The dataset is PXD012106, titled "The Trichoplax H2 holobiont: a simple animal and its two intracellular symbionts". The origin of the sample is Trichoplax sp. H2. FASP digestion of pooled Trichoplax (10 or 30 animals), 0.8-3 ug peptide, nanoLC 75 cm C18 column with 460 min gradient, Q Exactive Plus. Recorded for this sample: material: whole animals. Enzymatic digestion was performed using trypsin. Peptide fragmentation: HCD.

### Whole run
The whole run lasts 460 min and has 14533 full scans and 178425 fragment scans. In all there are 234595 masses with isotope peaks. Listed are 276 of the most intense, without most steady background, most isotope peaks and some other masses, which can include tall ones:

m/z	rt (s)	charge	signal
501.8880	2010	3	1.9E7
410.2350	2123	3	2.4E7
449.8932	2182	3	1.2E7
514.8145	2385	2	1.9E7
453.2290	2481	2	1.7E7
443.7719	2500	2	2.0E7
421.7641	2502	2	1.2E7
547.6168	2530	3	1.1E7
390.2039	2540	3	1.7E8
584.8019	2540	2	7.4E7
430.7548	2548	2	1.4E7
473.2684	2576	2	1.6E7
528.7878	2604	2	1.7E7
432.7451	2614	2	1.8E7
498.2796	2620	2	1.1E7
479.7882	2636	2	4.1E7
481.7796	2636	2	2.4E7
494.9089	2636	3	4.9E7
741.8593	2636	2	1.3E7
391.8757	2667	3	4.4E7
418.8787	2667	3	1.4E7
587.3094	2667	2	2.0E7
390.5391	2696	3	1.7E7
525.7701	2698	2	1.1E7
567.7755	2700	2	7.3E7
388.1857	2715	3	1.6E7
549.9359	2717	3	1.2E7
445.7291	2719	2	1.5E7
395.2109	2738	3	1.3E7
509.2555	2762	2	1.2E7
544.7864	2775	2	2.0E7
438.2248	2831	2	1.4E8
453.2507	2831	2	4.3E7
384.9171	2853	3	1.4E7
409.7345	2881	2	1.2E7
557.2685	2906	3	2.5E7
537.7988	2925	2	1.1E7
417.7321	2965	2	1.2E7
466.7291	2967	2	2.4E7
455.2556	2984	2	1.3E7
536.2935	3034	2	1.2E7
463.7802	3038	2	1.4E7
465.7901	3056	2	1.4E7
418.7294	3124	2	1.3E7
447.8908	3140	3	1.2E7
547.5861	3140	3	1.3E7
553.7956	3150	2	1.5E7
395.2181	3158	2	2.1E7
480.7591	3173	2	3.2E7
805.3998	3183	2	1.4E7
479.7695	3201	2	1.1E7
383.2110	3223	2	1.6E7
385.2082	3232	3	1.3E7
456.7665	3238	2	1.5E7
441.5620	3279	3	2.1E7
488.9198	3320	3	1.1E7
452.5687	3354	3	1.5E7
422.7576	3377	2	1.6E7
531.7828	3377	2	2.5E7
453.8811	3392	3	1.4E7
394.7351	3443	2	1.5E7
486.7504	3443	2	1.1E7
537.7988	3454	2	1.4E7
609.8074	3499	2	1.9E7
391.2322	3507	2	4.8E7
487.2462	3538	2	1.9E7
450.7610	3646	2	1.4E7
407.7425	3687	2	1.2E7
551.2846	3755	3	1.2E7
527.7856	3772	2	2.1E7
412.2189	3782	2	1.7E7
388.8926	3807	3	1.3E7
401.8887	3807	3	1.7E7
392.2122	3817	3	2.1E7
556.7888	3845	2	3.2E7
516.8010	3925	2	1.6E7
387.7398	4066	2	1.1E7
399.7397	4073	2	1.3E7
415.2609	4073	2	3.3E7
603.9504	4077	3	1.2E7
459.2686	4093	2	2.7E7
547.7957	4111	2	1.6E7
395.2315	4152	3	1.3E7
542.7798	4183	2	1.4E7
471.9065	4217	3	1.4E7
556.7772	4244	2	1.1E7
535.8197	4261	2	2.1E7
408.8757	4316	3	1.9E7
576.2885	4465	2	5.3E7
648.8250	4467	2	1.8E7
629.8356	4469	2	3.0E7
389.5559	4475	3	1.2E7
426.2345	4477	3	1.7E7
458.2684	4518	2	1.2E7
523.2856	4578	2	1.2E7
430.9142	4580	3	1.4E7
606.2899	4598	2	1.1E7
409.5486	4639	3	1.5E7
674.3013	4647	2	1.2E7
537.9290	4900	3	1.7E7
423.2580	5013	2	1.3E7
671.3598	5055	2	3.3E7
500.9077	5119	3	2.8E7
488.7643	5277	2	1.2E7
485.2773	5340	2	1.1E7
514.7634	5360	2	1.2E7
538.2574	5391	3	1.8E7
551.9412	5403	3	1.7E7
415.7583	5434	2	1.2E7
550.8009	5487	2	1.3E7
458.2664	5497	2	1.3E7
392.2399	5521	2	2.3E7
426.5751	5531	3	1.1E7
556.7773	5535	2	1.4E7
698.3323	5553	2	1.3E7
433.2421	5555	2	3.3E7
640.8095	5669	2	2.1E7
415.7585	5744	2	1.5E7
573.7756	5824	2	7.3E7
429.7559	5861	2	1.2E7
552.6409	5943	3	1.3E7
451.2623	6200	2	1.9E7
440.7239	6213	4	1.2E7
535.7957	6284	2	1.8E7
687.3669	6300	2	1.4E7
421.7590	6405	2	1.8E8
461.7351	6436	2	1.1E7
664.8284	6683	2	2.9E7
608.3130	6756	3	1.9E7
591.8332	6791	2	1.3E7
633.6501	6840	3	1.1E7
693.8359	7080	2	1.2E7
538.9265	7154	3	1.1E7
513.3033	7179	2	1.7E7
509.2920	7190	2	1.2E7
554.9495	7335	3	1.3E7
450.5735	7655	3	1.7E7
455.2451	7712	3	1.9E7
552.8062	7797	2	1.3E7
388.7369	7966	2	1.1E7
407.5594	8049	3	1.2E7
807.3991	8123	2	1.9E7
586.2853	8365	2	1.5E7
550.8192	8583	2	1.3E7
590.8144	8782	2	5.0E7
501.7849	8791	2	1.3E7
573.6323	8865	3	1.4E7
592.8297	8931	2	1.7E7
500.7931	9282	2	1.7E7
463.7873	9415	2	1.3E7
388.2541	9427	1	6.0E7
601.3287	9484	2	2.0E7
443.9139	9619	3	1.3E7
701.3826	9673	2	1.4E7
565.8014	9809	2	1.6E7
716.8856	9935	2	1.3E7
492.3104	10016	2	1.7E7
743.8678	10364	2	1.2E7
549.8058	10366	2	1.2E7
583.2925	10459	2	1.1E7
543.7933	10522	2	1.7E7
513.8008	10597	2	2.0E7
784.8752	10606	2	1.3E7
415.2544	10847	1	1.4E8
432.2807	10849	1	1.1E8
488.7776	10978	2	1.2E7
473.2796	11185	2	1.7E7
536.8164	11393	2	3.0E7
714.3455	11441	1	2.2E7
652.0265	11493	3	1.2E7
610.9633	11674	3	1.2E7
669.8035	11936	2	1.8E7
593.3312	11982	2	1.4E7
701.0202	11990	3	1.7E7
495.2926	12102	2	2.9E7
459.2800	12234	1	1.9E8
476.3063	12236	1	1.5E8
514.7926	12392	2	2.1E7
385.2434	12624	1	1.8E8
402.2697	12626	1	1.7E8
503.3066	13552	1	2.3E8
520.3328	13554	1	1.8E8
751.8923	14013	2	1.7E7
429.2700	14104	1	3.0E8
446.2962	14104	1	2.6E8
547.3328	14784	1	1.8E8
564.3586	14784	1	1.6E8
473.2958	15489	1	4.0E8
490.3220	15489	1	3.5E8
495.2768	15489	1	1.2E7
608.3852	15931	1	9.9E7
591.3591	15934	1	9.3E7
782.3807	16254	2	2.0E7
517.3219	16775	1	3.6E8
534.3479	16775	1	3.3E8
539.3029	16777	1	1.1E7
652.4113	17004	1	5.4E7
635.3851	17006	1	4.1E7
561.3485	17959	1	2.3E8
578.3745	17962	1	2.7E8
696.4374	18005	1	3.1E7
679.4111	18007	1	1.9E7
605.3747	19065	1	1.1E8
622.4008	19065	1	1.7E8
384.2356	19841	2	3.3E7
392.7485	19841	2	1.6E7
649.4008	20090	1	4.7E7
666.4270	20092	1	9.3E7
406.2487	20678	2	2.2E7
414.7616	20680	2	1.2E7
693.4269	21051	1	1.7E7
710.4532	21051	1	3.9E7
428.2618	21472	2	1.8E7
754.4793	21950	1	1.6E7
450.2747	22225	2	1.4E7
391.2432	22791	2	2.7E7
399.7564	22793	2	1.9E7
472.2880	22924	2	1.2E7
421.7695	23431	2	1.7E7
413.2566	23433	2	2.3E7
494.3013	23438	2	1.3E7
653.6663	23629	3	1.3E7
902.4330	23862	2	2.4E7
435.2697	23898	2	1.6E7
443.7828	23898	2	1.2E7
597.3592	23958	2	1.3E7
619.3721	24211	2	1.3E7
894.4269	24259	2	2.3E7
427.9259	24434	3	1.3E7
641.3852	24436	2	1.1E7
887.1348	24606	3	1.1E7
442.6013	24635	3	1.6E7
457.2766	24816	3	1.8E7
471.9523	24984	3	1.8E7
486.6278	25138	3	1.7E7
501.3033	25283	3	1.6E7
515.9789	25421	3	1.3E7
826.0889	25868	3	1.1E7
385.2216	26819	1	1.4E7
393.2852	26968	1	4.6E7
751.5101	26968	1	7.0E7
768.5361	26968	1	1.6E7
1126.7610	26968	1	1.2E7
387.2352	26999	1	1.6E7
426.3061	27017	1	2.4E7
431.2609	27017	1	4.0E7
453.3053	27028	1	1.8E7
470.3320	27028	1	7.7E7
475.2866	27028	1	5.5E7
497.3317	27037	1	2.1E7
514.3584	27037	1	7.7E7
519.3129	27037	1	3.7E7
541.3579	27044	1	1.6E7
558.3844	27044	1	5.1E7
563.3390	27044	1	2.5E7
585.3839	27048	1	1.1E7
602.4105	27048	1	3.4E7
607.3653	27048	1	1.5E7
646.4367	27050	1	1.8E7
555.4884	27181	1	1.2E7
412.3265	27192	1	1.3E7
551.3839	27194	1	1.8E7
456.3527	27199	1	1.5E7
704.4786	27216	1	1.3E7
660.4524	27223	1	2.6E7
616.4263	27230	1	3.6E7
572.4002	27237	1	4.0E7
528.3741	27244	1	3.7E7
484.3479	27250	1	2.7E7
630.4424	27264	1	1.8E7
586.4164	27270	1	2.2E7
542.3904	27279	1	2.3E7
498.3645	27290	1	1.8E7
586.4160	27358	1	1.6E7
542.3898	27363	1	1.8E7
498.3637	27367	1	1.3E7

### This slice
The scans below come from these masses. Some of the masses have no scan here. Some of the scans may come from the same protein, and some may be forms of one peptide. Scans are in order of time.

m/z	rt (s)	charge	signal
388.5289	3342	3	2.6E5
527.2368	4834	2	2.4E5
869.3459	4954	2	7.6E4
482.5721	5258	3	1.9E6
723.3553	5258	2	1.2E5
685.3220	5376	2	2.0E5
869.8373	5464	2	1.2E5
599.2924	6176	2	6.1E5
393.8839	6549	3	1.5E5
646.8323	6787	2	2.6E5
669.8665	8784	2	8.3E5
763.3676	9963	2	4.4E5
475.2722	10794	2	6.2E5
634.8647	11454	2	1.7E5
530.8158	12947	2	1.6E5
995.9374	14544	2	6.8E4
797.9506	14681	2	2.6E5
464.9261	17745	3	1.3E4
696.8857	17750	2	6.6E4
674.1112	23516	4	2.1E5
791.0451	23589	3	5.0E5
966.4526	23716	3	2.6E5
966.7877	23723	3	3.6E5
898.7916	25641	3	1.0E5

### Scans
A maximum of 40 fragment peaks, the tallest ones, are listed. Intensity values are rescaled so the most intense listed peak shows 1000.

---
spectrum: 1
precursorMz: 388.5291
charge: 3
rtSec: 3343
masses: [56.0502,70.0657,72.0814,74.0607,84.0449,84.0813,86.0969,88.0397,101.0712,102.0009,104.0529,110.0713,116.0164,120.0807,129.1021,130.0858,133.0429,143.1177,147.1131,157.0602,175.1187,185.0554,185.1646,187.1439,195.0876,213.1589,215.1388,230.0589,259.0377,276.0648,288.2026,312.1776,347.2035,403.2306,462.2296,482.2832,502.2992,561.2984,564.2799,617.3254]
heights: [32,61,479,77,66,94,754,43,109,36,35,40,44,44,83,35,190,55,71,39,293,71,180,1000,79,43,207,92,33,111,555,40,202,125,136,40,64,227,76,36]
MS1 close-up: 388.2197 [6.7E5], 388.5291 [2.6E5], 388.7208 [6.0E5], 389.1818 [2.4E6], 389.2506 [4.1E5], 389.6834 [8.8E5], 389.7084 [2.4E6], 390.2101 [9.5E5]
Ranked matches: {"GHMQDLGLHR": "probable, 90%"}
Matched peaks: 86.10 [L/I immonium], 175.12 [y1], 101.07 [Q immonium], 195.09 [b2], 84.04 [Q-NH3 immonium], 88.04 [D immonium], 482.28 [y4], 110.07 [H immonium], 312.18 [y2], 104.05 [M immonium]

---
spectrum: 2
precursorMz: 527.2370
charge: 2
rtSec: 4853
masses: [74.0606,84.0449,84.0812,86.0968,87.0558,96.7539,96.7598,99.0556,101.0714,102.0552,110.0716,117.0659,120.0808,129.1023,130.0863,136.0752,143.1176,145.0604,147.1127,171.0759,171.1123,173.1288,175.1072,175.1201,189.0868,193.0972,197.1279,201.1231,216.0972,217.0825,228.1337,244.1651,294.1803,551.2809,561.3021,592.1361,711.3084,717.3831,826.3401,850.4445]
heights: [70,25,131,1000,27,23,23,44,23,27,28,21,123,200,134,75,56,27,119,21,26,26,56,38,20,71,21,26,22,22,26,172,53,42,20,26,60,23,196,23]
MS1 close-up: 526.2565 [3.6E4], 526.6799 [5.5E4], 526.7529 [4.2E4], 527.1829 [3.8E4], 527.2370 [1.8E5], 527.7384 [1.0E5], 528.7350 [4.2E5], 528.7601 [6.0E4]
Ranked matches: {"GGIDC[Carbamidomethyl]EQFK": "confident, 99%"}
Matched peaks: 86.10 [L/I immonium], 129.10 [y1-H2O], 826.34 [y6], 130.09 [y1-NH3], 84.08 [K-NH3 immonium], 120.08 [F immonium], 147.11 [y1], 711.31 [y5], 143.12 [internal-GI-CO], 294.18 [y2], 551.28 [y4], 87.06 [a2], 102.06 [E immonium], 171.11 [internal-GI], 228.13 [b3], 84.04 [E-H2O immonium], 101.07 [Q immonium]

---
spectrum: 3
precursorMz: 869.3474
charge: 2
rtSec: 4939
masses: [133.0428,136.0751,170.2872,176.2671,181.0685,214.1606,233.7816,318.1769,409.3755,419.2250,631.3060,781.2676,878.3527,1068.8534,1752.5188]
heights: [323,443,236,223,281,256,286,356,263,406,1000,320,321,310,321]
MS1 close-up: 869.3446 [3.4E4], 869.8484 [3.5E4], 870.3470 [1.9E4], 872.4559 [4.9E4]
Ranked matches: {"YSC[Carbamidomethyl]STFNSC[Carbamidomethyl]PDTNGK": "probable, 90%"}
Matched peaks: 631.31 [y6], 136.08 [Y immonium], 419.23 [y4], 318.18 [y3], 133.04 [C(cam) immonium], 878.35 [y8]

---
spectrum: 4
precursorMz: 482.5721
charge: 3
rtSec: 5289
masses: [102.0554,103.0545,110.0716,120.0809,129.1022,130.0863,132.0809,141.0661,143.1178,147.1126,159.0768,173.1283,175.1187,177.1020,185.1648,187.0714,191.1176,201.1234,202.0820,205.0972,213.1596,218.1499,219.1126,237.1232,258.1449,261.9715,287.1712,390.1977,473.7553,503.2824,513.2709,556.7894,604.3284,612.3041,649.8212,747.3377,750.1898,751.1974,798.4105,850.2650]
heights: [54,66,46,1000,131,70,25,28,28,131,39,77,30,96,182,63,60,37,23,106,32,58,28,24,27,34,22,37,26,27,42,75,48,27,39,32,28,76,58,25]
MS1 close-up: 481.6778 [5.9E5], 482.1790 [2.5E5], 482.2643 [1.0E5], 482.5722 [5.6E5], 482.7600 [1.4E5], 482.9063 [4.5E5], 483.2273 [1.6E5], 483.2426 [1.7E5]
Ranked matches: {"FGESGGIGHTLNEK": "confident, 99%"}
Matched peaks: 120.08 [F immonium], 129.10 [y1-H2O], 147.11 [y1], 205.10 [b2], 177.10 [a2], 556.79 [y11++], 130.09 [y1-NH3], 187.07 [internal-GE], 798.41 [y7], 102.06 [E immonium], 604.33 [y5], 110.07 [H immonium], 513.27 [y10++], 159.08 [internal-GE-CO], 649.82 [y13++], 390.20 [y3], 503.28 [y4], 258.14 [y2-H2O], 612.30 [y12-H2O++], 202.08 [internal-SGG]

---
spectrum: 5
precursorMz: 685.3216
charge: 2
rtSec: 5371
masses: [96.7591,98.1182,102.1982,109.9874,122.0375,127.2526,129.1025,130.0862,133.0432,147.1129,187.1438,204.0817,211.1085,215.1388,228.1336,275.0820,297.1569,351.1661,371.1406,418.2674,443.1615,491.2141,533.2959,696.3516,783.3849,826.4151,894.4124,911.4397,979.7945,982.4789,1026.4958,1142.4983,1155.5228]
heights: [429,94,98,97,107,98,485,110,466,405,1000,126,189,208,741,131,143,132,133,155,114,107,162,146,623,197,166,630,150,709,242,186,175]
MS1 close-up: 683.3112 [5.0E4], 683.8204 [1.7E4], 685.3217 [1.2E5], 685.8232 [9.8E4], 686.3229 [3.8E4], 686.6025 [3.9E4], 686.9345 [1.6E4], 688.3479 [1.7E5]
Ranked matches: {"LNC[Carbamidomethyl]AQSYDGTLK": "confident, 99%"}
Matched peaks: 187.14 [internal-TL-CO], 228.13 [b2], 982.48 [y9], 911.44 [y8], 783.38 [y7], 129.10 [y1-H2O], 133.04 [C(cam) immonium], 147.11 [y1], 215.14 [internal-TL], 211.11 [b2-NH3], 1142.50 [y10], 894.41 [y8-NH3], 533.30 [y5], 418.27 [y4], 696.35 [y6], 371.14 [b3-NH3], 275.08 [internal-NC[Carbamidomethyl]], 130.09 [y1-NH3]

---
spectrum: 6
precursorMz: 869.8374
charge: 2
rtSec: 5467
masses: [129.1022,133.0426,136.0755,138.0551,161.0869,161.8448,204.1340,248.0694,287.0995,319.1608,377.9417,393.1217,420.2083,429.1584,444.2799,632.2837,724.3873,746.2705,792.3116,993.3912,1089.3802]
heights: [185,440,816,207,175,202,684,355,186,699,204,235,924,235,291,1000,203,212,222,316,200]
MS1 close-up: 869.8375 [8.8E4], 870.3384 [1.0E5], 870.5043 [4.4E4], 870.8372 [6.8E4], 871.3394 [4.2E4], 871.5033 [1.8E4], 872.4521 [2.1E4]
Relative to scan 3, the neutral mass is about 0.98 Da heavier. Moved by the same mass: scan 3's y3 to 319.16, y4 to 420.21, y6 to 632.28.
Ranked matches: {"YSC[Carbamidomethyl]STFNSC[Carbamidomethyl]PDTN[Deamidated]GK": "probable, 90%"}
Matched peaks: 632.28 [y6], 420.21 [y4], 136.08 [Y immonium], 319.16 [y3], 204.13 [y2], 133.04 [C(cam) immonium], 248.07 [internal-SC[Carbamidomethyl]], 993.39 [y9], 393.12 [b3-H2O], 429.16 [internal-PDTN[Deamidated]], 792.31 [y7], 746.27 [b6], 1089.38 [b9-H2O], 129.10 [y1-H2O]

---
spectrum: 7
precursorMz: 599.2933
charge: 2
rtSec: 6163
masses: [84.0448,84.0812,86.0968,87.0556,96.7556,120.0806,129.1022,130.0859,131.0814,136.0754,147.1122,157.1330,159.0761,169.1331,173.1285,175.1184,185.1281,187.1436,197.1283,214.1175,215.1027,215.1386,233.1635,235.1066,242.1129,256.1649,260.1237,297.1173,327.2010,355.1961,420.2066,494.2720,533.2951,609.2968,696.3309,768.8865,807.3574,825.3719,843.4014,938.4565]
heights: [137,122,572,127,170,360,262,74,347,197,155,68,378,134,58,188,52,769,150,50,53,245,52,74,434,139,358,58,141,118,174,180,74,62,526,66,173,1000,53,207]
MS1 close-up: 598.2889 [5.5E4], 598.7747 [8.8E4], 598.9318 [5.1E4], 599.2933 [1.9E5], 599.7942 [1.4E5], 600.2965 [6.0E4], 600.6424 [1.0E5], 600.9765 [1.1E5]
Ranked matches: {"SATIESDTFAR": "confident, 99%"}
Matched peaks: 825.37 [y7], 187.14 [internal-TI-CO], 86.10 [L/I immonium], 696.33 [y6], 242.11 [b3-H2O], 159.08 [b2], 120.08 [F immonium], 260.12 [b3], 131.08 [a2], 215.14 [internal-TI], 938.46 [y8], 175.12 [y1], 494.27 [y4], 807.36 [y7-H2O], 197.13 [internal-TI-H2O], 84.04 [E-H2O immonium], 355.20 [b4-H2O], 609.30 [y5]

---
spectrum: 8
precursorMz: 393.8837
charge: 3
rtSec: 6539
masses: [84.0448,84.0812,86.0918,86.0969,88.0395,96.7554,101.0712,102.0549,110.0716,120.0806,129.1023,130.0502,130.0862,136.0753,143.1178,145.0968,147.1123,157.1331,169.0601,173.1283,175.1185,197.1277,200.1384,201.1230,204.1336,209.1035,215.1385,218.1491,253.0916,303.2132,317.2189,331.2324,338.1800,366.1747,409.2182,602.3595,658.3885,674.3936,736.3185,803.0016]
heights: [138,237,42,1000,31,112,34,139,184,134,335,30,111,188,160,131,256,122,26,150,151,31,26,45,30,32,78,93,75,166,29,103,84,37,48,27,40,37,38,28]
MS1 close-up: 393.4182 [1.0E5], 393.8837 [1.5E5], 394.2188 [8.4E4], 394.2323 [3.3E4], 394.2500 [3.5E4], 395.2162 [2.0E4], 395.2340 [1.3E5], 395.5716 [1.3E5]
Ranked matches: {"TVHAPDDLLAK": "confident, 99%"}
Matched peaks: 86.10 [L/I immonium], 129.10 [y1-H2O], 147.11 [y1], 84.08 [K-NH3 immonium], 110.07 [H immonium], 173.13 [a2], 130.09 [y1-NH3], 331.23 [y3], 218.15 [y2], 338.18 [b3], 409.22 [b4], 201.12 [b2], 736.32 [b7], 209.10 [internal-HA], 88.04 [D immonium], 200.14 [y2-H2O]

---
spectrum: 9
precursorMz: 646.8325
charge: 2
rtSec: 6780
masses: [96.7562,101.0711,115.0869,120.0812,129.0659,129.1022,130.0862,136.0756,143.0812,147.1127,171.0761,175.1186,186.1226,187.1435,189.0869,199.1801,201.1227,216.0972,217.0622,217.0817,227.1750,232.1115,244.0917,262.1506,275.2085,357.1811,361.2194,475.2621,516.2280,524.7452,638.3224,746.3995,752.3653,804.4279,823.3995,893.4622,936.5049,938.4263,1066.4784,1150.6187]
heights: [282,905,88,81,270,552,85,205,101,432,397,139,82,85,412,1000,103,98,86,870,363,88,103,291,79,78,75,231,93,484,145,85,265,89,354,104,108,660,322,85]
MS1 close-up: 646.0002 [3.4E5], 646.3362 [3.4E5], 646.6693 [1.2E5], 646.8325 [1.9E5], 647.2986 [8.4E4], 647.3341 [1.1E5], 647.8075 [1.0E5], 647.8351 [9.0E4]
Ranked matches: {"LLQDANYNVSR": "confident, 99%"}
Matched peaks: 199.18 [a2], 101.07 [Q immonium], 938.43 [y8], 524.75 [y9-H2O++], 227.18 [b2], 823.40 [y7], 1066.48 [y9], 262.15 [y2], 752.37 [y6], 475.26 [y4], 136.08 [Y immonium], 638.32 [y5], 175.12 [y1], 244.09 [internal-QD], 216.10 [internal-QD-CO], 361.22 [y3]

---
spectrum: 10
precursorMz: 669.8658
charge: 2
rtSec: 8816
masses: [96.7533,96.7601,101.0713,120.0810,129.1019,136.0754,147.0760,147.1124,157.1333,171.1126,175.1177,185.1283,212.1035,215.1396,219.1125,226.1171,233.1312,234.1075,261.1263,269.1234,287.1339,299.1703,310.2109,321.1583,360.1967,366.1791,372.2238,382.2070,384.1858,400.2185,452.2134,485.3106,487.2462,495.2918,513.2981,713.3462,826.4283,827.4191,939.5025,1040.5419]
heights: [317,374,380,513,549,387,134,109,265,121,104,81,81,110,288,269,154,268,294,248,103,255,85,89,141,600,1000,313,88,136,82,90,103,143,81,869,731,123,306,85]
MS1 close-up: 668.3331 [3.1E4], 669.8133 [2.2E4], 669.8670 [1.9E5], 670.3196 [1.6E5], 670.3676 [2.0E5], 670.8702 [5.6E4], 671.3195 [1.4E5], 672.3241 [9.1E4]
Ranked matches: {"IGQTILPEDPQK": "confident, 99%"}
Matched peaks: 372.22 [y3], 713.35 [y6], 826.43 [y7], 129.10 [y1-H2O], 101.07 [Q immonium], 382.21 [b4-H2O], 939.50 [y8], 226.12 [internal-PQ], 299.17 [b3], 269.12 [internal-GQT-H2O], 495.29 [b5-H2O], 400.22 [b4], 171.11 [b2], 215.14 [internal-TI], 147.11 [y1], 287.13 [internal-GQT], 487.25 [y4], 485.31 [a5], 513.30 [b5]

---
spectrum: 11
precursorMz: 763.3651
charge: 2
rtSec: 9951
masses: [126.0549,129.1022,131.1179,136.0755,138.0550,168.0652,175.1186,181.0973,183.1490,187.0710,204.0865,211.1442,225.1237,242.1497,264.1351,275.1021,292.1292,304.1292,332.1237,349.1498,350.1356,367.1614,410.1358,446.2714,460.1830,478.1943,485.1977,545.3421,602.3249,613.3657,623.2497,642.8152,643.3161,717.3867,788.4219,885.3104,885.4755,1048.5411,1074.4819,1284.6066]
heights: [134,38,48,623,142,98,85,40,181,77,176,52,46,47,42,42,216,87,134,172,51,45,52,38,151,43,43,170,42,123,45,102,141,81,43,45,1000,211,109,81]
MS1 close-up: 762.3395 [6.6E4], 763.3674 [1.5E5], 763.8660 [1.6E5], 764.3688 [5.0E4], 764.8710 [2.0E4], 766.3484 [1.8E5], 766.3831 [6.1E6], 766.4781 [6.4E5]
Ranked matches: {"EGYQYPAGDVSLAR": "confident, 99%"}
Matched peaks: 885.48 [y9], 136.08 [Y immonium], 292.13 [internal-YQ], 1048.54 [y10], 349.15 [internal-GYQ], 545.34 [y5], 460.18 [b4-H2O], 332.12 [b3-H2O], 175.12 [y1], 717.39 [y7], 187.07 [b2], 350.14 [b3], 623.25 [b5-H2O], 788.42 [y8], 478.19 [b4], 264.14 [internal-YQ-CO], 446.27 [y4]

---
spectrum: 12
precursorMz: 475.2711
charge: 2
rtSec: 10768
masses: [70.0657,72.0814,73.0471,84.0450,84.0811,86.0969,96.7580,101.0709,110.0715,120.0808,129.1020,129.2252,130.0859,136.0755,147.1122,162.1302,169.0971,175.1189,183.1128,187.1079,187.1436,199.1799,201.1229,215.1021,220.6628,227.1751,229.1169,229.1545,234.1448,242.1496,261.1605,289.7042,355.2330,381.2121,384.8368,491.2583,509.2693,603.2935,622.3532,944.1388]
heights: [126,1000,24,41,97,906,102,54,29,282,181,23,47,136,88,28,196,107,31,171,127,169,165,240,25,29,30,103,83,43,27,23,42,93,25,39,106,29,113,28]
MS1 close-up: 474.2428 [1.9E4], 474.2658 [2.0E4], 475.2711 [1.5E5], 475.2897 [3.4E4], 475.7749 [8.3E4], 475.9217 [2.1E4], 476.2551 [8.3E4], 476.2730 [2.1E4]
Ranked matches: {"VDLIQFSK": "confident, 99%"}
Matched peaks: 72.08 [V immonium], 86.10 [L/I immonium], 120.08 [F immonium], 215.10 [b2], 129.10 [y1-H2O], 187.11 [a2], 199.18 [internal-LI-CO], 201.12 [internal-DL-CO], 622.35 [y5], 509.27 [y4], 84.08 [K-NH3 immonium], 381.21 [y3], 147.11 [y1], 234.14 [y2], 101.07 [Q immonium], 130.09 [y1-NH3], 242.15 [internal-IQ], 355.23 [internal-LIQ], 84.05 [Q-NH3 immonium], 491.26 [y4-H2O], 229.12 [internal-DL], 227.18 [internal-LI]

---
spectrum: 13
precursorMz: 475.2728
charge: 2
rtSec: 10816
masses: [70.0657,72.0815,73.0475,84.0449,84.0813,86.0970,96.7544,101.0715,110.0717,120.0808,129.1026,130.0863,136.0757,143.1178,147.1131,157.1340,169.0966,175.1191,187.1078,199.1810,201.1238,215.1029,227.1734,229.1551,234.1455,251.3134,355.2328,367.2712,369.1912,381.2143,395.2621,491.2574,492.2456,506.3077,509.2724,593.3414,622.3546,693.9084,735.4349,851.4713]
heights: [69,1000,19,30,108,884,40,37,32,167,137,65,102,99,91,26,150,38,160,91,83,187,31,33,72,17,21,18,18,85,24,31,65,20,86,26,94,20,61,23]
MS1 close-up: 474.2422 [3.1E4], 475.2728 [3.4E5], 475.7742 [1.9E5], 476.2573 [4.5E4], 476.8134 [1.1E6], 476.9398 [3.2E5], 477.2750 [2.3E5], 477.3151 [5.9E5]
Same precursor as scan 12. Shared peaks include that scan's b2, y1, y2, y3, y4 and y5.
Ranked matches: {"VDLIQFSK": "confident, 99%"}
Matched peaks: 72.08 [V immonium], 86.10 [L/I immonium], 215.10 [b2], 120.08 [F immonium], 187.11 [a2], 129.10 [y1-H2O], 84.08 [K-NH3 immonium], 622.35 [y5], 147.11 [y1], 199.18 [internal-LI-CO], 509.27 [y4], 381.21 [y3], 234.15 [y2], 492.25 [y4-NH3], 130.09 [y1-NH3], 735.43 [y6], 101.07 [Q immonium], 227.17 [internal-LI], 491.26 [y4-H2O], 84.04 [Q-NH3 immonium], 355.23 [internal-LIQ]

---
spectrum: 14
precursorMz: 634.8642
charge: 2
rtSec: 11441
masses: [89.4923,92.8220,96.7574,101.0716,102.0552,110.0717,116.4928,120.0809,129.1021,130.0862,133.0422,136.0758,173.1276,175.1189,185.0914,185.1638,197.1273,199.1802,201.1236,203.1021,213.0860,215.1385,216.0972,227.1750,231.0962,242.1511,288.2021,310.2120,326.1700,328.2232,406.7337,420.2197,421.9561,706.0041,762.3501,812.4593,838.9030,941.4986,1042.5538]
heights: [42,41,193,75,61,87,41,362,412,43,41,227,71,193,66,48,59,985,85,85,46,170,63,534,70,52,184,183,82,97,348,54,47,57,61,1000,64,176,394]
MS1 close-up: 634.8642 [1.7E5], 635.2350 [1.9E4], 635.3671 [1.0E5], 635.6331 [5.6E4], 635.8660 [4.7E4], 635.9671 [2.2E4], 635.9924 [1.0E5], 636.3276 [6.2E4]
Ranked matches: {"ILTEPENALLR": "confident, 99%"}
Matched peaks: 812.46 [y7], 199.18 [a2], 227.18 [b2], 1042.55 [y9], 406.73 [y7++], 175.12 [y1], 288.20 [y2], 310.21 [b3-H2O], 941.50 [y8], 215.14 [internal-LT], 328.22 [b3], 203.10 [internal-TE-CO], 231.10 [internal-TE], 102.06 [E immonium], 197.13 [internal-LT-H2O], 213.09 [internal-TE-H2O]

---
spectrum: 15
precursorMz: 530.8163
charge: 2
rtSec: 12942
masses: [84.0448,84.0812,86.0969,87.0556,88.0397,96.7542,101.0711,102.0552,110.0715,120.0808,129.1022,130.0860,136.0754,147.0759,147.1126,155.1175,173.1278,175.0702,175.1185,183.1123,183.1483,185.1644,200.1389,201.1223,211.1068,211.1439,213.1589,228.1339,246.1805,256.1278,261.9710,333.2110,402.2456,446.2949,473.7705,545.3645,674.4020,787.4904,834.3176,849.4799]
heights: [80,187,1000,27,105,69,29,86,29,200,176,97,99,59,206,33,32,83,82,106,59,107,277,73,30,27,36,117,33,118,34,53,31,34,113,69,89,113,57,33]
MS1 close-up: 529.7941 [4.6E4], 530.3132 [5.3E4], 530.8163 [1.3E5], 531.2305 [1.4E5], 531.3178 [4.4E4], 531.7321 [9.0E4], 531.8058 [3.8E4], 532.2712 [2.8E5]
Ranked matches: {"SSVIDSILVK": "confident, 99%"}
Matched peaks: 86.10 [L/I immonium], 147.11 [y1], 84.08 [K-NH3 immonium], 129.10 [y1-H2O], 256.13 [b3-H2O], 787.49 [y7], 185.16 [internal-VI-CO], 183.11 [internal-SI-H2O], 88.04 [D immonium], 130.09 [y1-NH3], 674.40 [y6], 175.07 [b2], 201.12 [internal-SI], 147.08 [a2], 213.16 [internal-VI], 246.18 [y2], 173.13 [internal-SI-CO]

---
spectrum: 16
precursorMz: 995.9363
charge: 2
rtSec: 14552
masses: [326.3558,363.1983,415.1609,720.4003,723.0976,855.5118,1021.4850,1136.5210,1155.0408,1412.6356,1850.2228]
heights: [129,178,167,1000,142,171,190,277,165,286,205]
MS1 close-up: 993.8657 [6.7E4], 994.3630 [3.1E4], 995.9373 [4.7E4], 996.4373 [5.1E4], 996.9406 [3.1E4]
Ranked matches: {"EGYTQFEDGEDPLFTSR": "probable, 90%"}
Matched peaks: 720.40 [y6], 1412.64 [y12], 1136.52 [y10], 1021.49 [y9], 363.20 [y3]

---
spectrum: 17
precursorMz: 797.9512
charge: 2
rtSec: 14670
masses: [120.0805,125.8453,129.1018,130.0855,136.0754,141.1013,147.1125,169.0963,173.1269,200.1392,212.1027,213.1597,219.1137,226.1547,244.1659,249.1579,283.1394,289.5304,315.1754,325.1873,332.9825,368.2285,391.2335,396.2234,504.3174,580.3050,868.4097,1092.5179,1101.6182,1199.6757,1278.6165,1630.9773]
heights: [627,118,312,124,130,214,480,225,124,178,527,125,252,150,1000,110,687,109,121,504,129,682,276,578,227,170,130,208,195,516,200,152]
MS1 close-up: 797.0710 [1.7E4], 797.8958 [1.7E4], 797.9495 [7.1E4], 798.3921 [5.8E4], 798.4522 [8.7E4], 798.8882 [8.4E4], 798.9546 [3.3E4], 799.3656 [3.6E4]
Ranked matches: {"APNIVNSNPAIIFPK": "confident, 99%"}
Matched peaks: 244.17 [y2], 283.14 [b3], 368.23 [a4], 120.08 [F immonium], 396.22 [b4], 212.10 [internal-PN], 1199.68 [y11], 325.19 [internal-PNI], 147.11 [y1], 129.10 [y1-H2O], 391.23 [y3], 504.32 [y4], 169.10 [b2], 141.10 [a2], 226.15 [y2-H2O], 213.16 [internal-IV], 130.09 [y1-NH3]

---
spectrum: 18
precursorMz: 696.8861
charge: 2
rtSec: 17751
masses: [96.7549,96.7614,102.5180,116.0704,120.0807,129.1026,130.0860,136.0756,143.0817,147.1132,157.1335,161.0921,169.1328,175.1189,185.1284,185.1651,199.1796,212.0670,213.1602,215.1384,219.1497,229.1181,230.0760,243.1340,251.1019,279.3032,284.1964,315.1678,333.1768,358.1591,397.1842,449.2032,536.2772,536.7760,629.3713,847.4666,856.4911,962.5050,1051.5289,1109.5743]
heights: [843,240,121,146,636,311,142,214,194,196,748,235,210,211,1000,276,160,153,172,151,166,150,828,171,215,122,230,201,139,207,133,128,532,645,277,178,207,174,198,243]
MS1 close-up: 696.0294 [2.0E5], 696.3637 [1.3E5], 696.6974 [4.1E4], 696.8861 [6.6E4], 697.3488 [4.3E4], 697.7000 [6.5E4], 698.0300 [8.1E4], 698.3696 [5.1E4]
Ranked matches: {"AIVFDAFGANLVR": "confident, 99%"}
Matched peaks: 185.13 [b2], 157.13 [a2], 120.08 [F immonium], 629.37 [y6], 1109.57 [y10], 284.20 [b3], 175.12 [y1], 962.51 [y9]

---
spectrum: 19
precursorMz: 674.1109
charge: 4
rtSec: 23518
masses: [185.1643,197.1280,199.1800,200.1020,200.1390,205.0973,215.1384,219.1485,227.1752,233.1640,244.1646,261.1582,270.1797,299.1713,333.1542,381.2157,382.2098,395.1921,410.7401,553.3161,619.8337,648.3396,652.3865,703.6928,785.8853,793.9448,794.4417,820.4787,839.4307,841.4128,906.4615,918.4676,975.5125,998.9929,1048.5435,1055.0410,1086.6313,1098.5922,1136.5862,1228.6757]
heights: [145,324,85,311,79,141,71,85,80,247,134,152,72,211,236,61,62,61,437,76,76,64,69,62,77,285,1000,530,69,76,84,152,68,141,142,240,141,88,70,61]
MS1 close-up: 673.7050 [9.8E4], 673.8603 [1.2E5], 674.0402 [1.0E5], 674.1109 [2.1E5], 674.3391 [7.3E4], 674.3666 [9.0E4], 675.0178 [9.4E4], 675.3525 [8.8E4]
Ranked matches: {"AQQGIVFLDEVDKIGC[Carbamidomethyl]VPGIHQLR with an M+1 precursor": "probable, 90%"}
Matched peaks: 820.48 [y7], 410.74 [y7++], 200.10 [b2], 299.17 [internal-QGI], 918.47 [y16++], 1048.54 [y18++], 553.32 [y4], 270.18 [internal-GIV], 1136.59 [y10]

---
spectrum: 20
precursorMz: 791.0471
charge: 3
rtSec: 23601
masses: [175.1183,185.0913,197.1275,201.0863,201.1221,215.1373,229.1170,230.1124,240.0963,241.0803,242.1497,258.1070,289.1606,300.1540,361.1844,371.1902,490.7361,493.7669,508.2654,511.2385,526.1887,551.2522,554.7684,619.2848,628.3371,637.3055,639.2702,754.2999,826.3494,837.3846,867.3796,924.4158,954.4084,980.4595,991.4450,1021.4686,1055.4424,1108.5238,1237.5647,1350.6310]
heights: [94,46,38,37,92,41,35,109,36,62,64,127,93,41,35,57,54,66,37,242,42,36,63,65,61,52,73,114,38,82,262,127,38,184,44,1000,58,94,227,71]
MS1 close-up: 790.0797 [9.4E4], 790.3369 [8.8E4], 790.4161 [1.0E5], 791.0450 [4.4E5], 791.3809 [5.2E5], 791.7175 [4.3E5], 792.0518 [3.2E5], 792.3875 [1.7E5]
Ranked matches: {"DSEGHIDILQEIPSAEEFWR": "confident, 99%"}
Matched peaks: 1021.47 [y8], 867.38 [b8], 511.24 [y8++], 1237.56 [b11], 980.46 [b9], 258.11 [internal-QE], 924.42 [y7], 754.30 [b7], 230.11 [internal-QE-CO], 175.12 [y1], 1108.52 [b10], 201.12 [internal-ID-CO], 837.38 [y6], 639.27 [b6], 619.28 [b11++], 242.15 [internal-LQ], 554.77 [b10++], 371.19 [internal-LQE], 490.74 [b9++], 637.31 [y4], 185.09 [internal-PS], 526.19 [b5], 201.09 [internal-AE], 508.27 [y3], 240.10 [internal-QE-H2O], 229.12 [internal-ID]

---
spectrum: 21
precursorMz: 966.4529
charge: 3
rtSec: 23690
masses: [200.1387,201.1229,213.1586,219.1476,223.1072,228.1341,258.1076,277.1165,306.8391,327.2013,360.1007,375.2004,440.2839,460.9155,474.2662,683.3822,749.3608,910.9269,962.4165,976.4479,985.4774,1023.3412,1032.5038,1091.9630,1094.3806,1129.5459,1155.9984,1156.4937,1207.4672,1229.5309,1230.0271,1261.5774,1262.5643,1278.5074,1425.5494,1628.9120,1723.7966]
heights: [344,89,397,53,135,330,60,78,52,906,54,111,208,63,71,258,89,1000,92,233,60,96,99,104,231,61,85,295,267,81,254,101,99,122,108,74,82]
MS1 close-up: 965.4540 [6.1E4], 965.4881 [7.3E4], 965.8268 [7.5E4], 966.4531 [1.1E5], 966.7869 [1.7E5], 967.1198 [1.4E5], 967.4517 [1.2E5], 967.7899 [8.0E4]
Ranked matches: {"VLNLFEDDMPPEHVNDYADVFVYR": "probable, 90%"}
Matched peaks: 910.93 [y15++], 327.20 [b3], 213.16 [b2], 200.14 [internal-LN-CO], 228.13 [internal-LN], 683.38 [y5], 976.45 [y16++], 440.28 [b4], 375.20 [internal-NLF], 1261.58 [y10], 1032.50 [y8], 749.36 [y12++], 1156.00 [y19++], 1723.80 [y14], 1229.53 [y20++], 277.12 [internal-FE], 360.10 [internal-EDD]

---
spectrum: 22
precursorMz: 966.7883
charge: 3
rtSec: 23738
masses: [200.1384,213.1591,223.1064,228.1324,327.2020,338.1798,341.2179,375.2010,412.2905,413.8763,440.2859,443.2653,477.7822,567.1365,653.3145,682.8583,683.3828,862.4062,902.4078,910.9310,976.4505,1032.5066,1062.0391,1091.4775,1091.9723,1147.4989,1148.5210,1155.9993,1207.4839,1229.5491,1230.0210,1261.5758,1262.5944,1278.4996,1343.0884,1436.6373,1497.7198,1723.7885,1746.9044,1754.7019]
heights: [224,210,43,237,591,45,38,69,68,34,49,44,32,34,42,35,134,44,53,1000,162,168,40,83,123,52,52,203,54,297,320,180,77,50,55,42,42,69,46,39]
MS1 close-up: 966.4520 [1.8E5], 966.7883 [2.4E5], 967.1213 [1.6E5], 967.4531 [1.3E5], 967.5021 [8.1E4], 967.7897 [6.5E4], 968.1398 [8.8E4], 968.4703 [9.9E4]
Ranked matches: {"VLNLFEDDMPPEHVNDYADVFVYR with an M+1 precursor": "confident, 99%"}
Matched peaks: 910.93 [y15++], 327.20 [b3], 1229.55 [y20++], 228.13 [internal-LN], 200.14 [internal-LN-CO], 213.16 [b2], 1156.00 [y19++], 1261.58 [y10], 1032.51 [y8], 976.45 [y16++], 683.38 [y5], 1091.97 [y18++ isotope], 1091.48 [y18++], 375.20 [internal-NLF], 1723.79 [y14], 412.29 [a4], 1343.09 [y22++], 902.41 [y15-NH3++], 1148.52 [b20-H2O++], 1147.50 [y19-NH3++], 440.29 [b4], 338.18 [y2], 862.41 [y14++], 1497.72 [y12], 341.22 [internal-LNL]

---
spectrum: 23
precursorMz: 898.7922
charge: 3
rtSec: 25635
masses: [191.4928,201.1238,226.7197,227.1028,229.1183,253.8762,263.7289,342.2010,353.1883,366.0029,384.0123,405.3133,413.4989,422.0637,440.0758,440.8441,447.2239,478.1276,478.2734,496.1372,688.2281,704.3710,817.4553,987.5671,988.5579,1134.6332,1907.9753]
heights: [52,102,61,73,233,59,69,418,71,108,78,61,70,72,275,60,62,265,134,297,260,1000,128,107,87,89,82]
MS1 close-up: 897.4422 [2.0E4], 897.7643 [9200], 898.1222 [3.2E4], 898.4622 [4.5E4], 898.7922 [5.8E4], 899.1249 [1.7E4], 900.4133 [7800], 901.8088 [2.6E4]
Ranked matches: {"DLLLSDVEAQDMIDFGLIPEFVGR with an M+2 precursor": "probable, 90%"}
Matched peaks: 704.37 [y6], 342.20 [b3], 229.12 [b2], 478.27 [y4], 817.46 [y7], 987.57 [y9], 201.12 [a2], 1134.63 [y10], 227.10 [internal-PE]

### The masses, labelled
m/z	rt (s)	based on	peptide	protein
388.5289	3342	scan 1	GHMQDLGLHR	JmjC domain-containing protein (B3RZL6)
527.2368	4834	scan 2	GGIDC[Carbamidomethyl]EQFK	JmjC domain-containing protein (B3RZL6)
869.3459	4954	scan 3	YSC[Carbamidomethyl]STFNSC[Carbamidomethyl]PDTNGK	Choline/carnitine acyltransferase domain-containing protein (B3RP88)
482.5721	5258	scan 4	FGESGGIGHTLNEK	Choline/carnitine acyltransferase domain-containing protein (B3RP88)
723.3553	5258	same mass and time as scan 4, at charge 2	FGESGGIGHTLNEK	Choline/carnitine acyltransferase domain-containing protein (B3RP88)
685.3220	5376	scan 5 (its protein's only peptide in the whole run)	LNC[Carbamidomethyl]AQSYDGTLK	Striatin N-terminal domain-containing protein (B3RKM3) (rests on one peptide)
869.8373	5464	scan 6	YSC[Carbamidomethyl]STFNSC[Carbamidomethyl]PDTN[Deamidated]GK	Choline/carnitine acyltransferase domain-containing protein (B3RP88)
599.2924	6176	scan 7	SATIESDTFAR	Choline/carnitine acyltransferase domain-containing protein (B3RP88)
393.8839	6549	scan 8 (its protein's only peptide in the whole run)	TVHAPDDLLAK	IkappaB kinase (B3SDA2) (rests on one peptide)
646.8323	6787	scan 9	LLQDANYNVSR	ClpX-type ZB domain-containing protein (B3RSC2)
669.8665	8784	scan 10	IGQTILPEDPQK	JmjC domain-containing protein (B3RZL6)
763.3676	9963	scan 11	EGYQYPAGDVSLAR	JmjC domain-containing protein (B3RZL6)
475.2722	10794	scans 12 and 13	VDLIQFSK	JmjC domain-containing protein (B3RZL6)
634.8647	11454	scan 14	ILTEPENALLR	ClpX-type ZB domain-containing protein (B3RSC2)
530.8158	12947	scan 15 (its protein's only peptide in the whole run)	SSVIDSILVK	Uncharacterized protein (B3S505) (rests on one peptide)
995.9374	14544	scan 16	EGYTQFEDGEDPLFTSR	JmjC domain-containing protein (B3RZL6)
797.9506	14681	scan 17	APNIVNSNPAIIFPK	Choline/carnitine acyltransferase domain-containing protein (B3RP88)
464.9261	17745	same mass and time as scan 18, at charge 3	AIVFDAFGANLVR	Choline/carnitine acyltransferase domain-containing protein (B3RP88)
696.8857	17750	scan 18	AIVFDAFGANLVR	Choline/carnitine acyltransferase domain-containing protein (B3RP88)
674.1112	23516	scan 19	AQQGIVFLDEVDKIGC[Carbamidomethyl]VPGIHQLR with an M+1 precursor	ClpX-type ZB domain-containing protein (B3RSC2)
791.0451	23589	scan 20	DSEGHIDILQEIPSAEEFWR	JmjC domain-containing protein (B3RZL6)
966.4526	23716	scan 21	VLNLFEDDMPPEHVNDYADVFVYR	JmjC domain-containing protein (B3RZL6)
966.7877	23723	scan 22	VLNLFEDDMPPEHVNDYADVFVYR with an M+1 precursor	JmjC domain-containing protein (B3RZL6)
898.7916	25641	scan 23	DLLLSDVEAQDMIDFGLIPEFVGR with an M+2 precursor	ClpX-type ZB domain-containing protein (B3RSC2)

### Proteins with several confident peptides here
- Scans 1, 2, 10, 11, 12, 13, 16, 20, 21 and 22: 8 peptides of JmjC domain-containing protein (TRIADDRAFT_64017, B3RZL6, Trichoplax adhaerens). These scans cover residues 31-60, 105-118, 228-235, 347-358, 430-438, 479-502 and 541-557 of its 600 residues.
- Scans 3, 4, 6, 7, 17 and 18: 5 peptides of Choline/carnitine acyltransferase domain-containing protein (TRIADDRAFT_20587, B3RP88, Trichoplax adhaerens). These scans cover residues 66-79, 105-119, 405-417, 464-474 and 581-595 of its 618 residues.
- Scans 9, 14, 19 and 23: 4 peptides of ClpX-type ZB domain-containing protein (TRIADDRAFT_50037, B3RSC2, Trichoplax adhaerens). These scans cover residues 261-295, 399-422 and 440-450 of its 563 residues.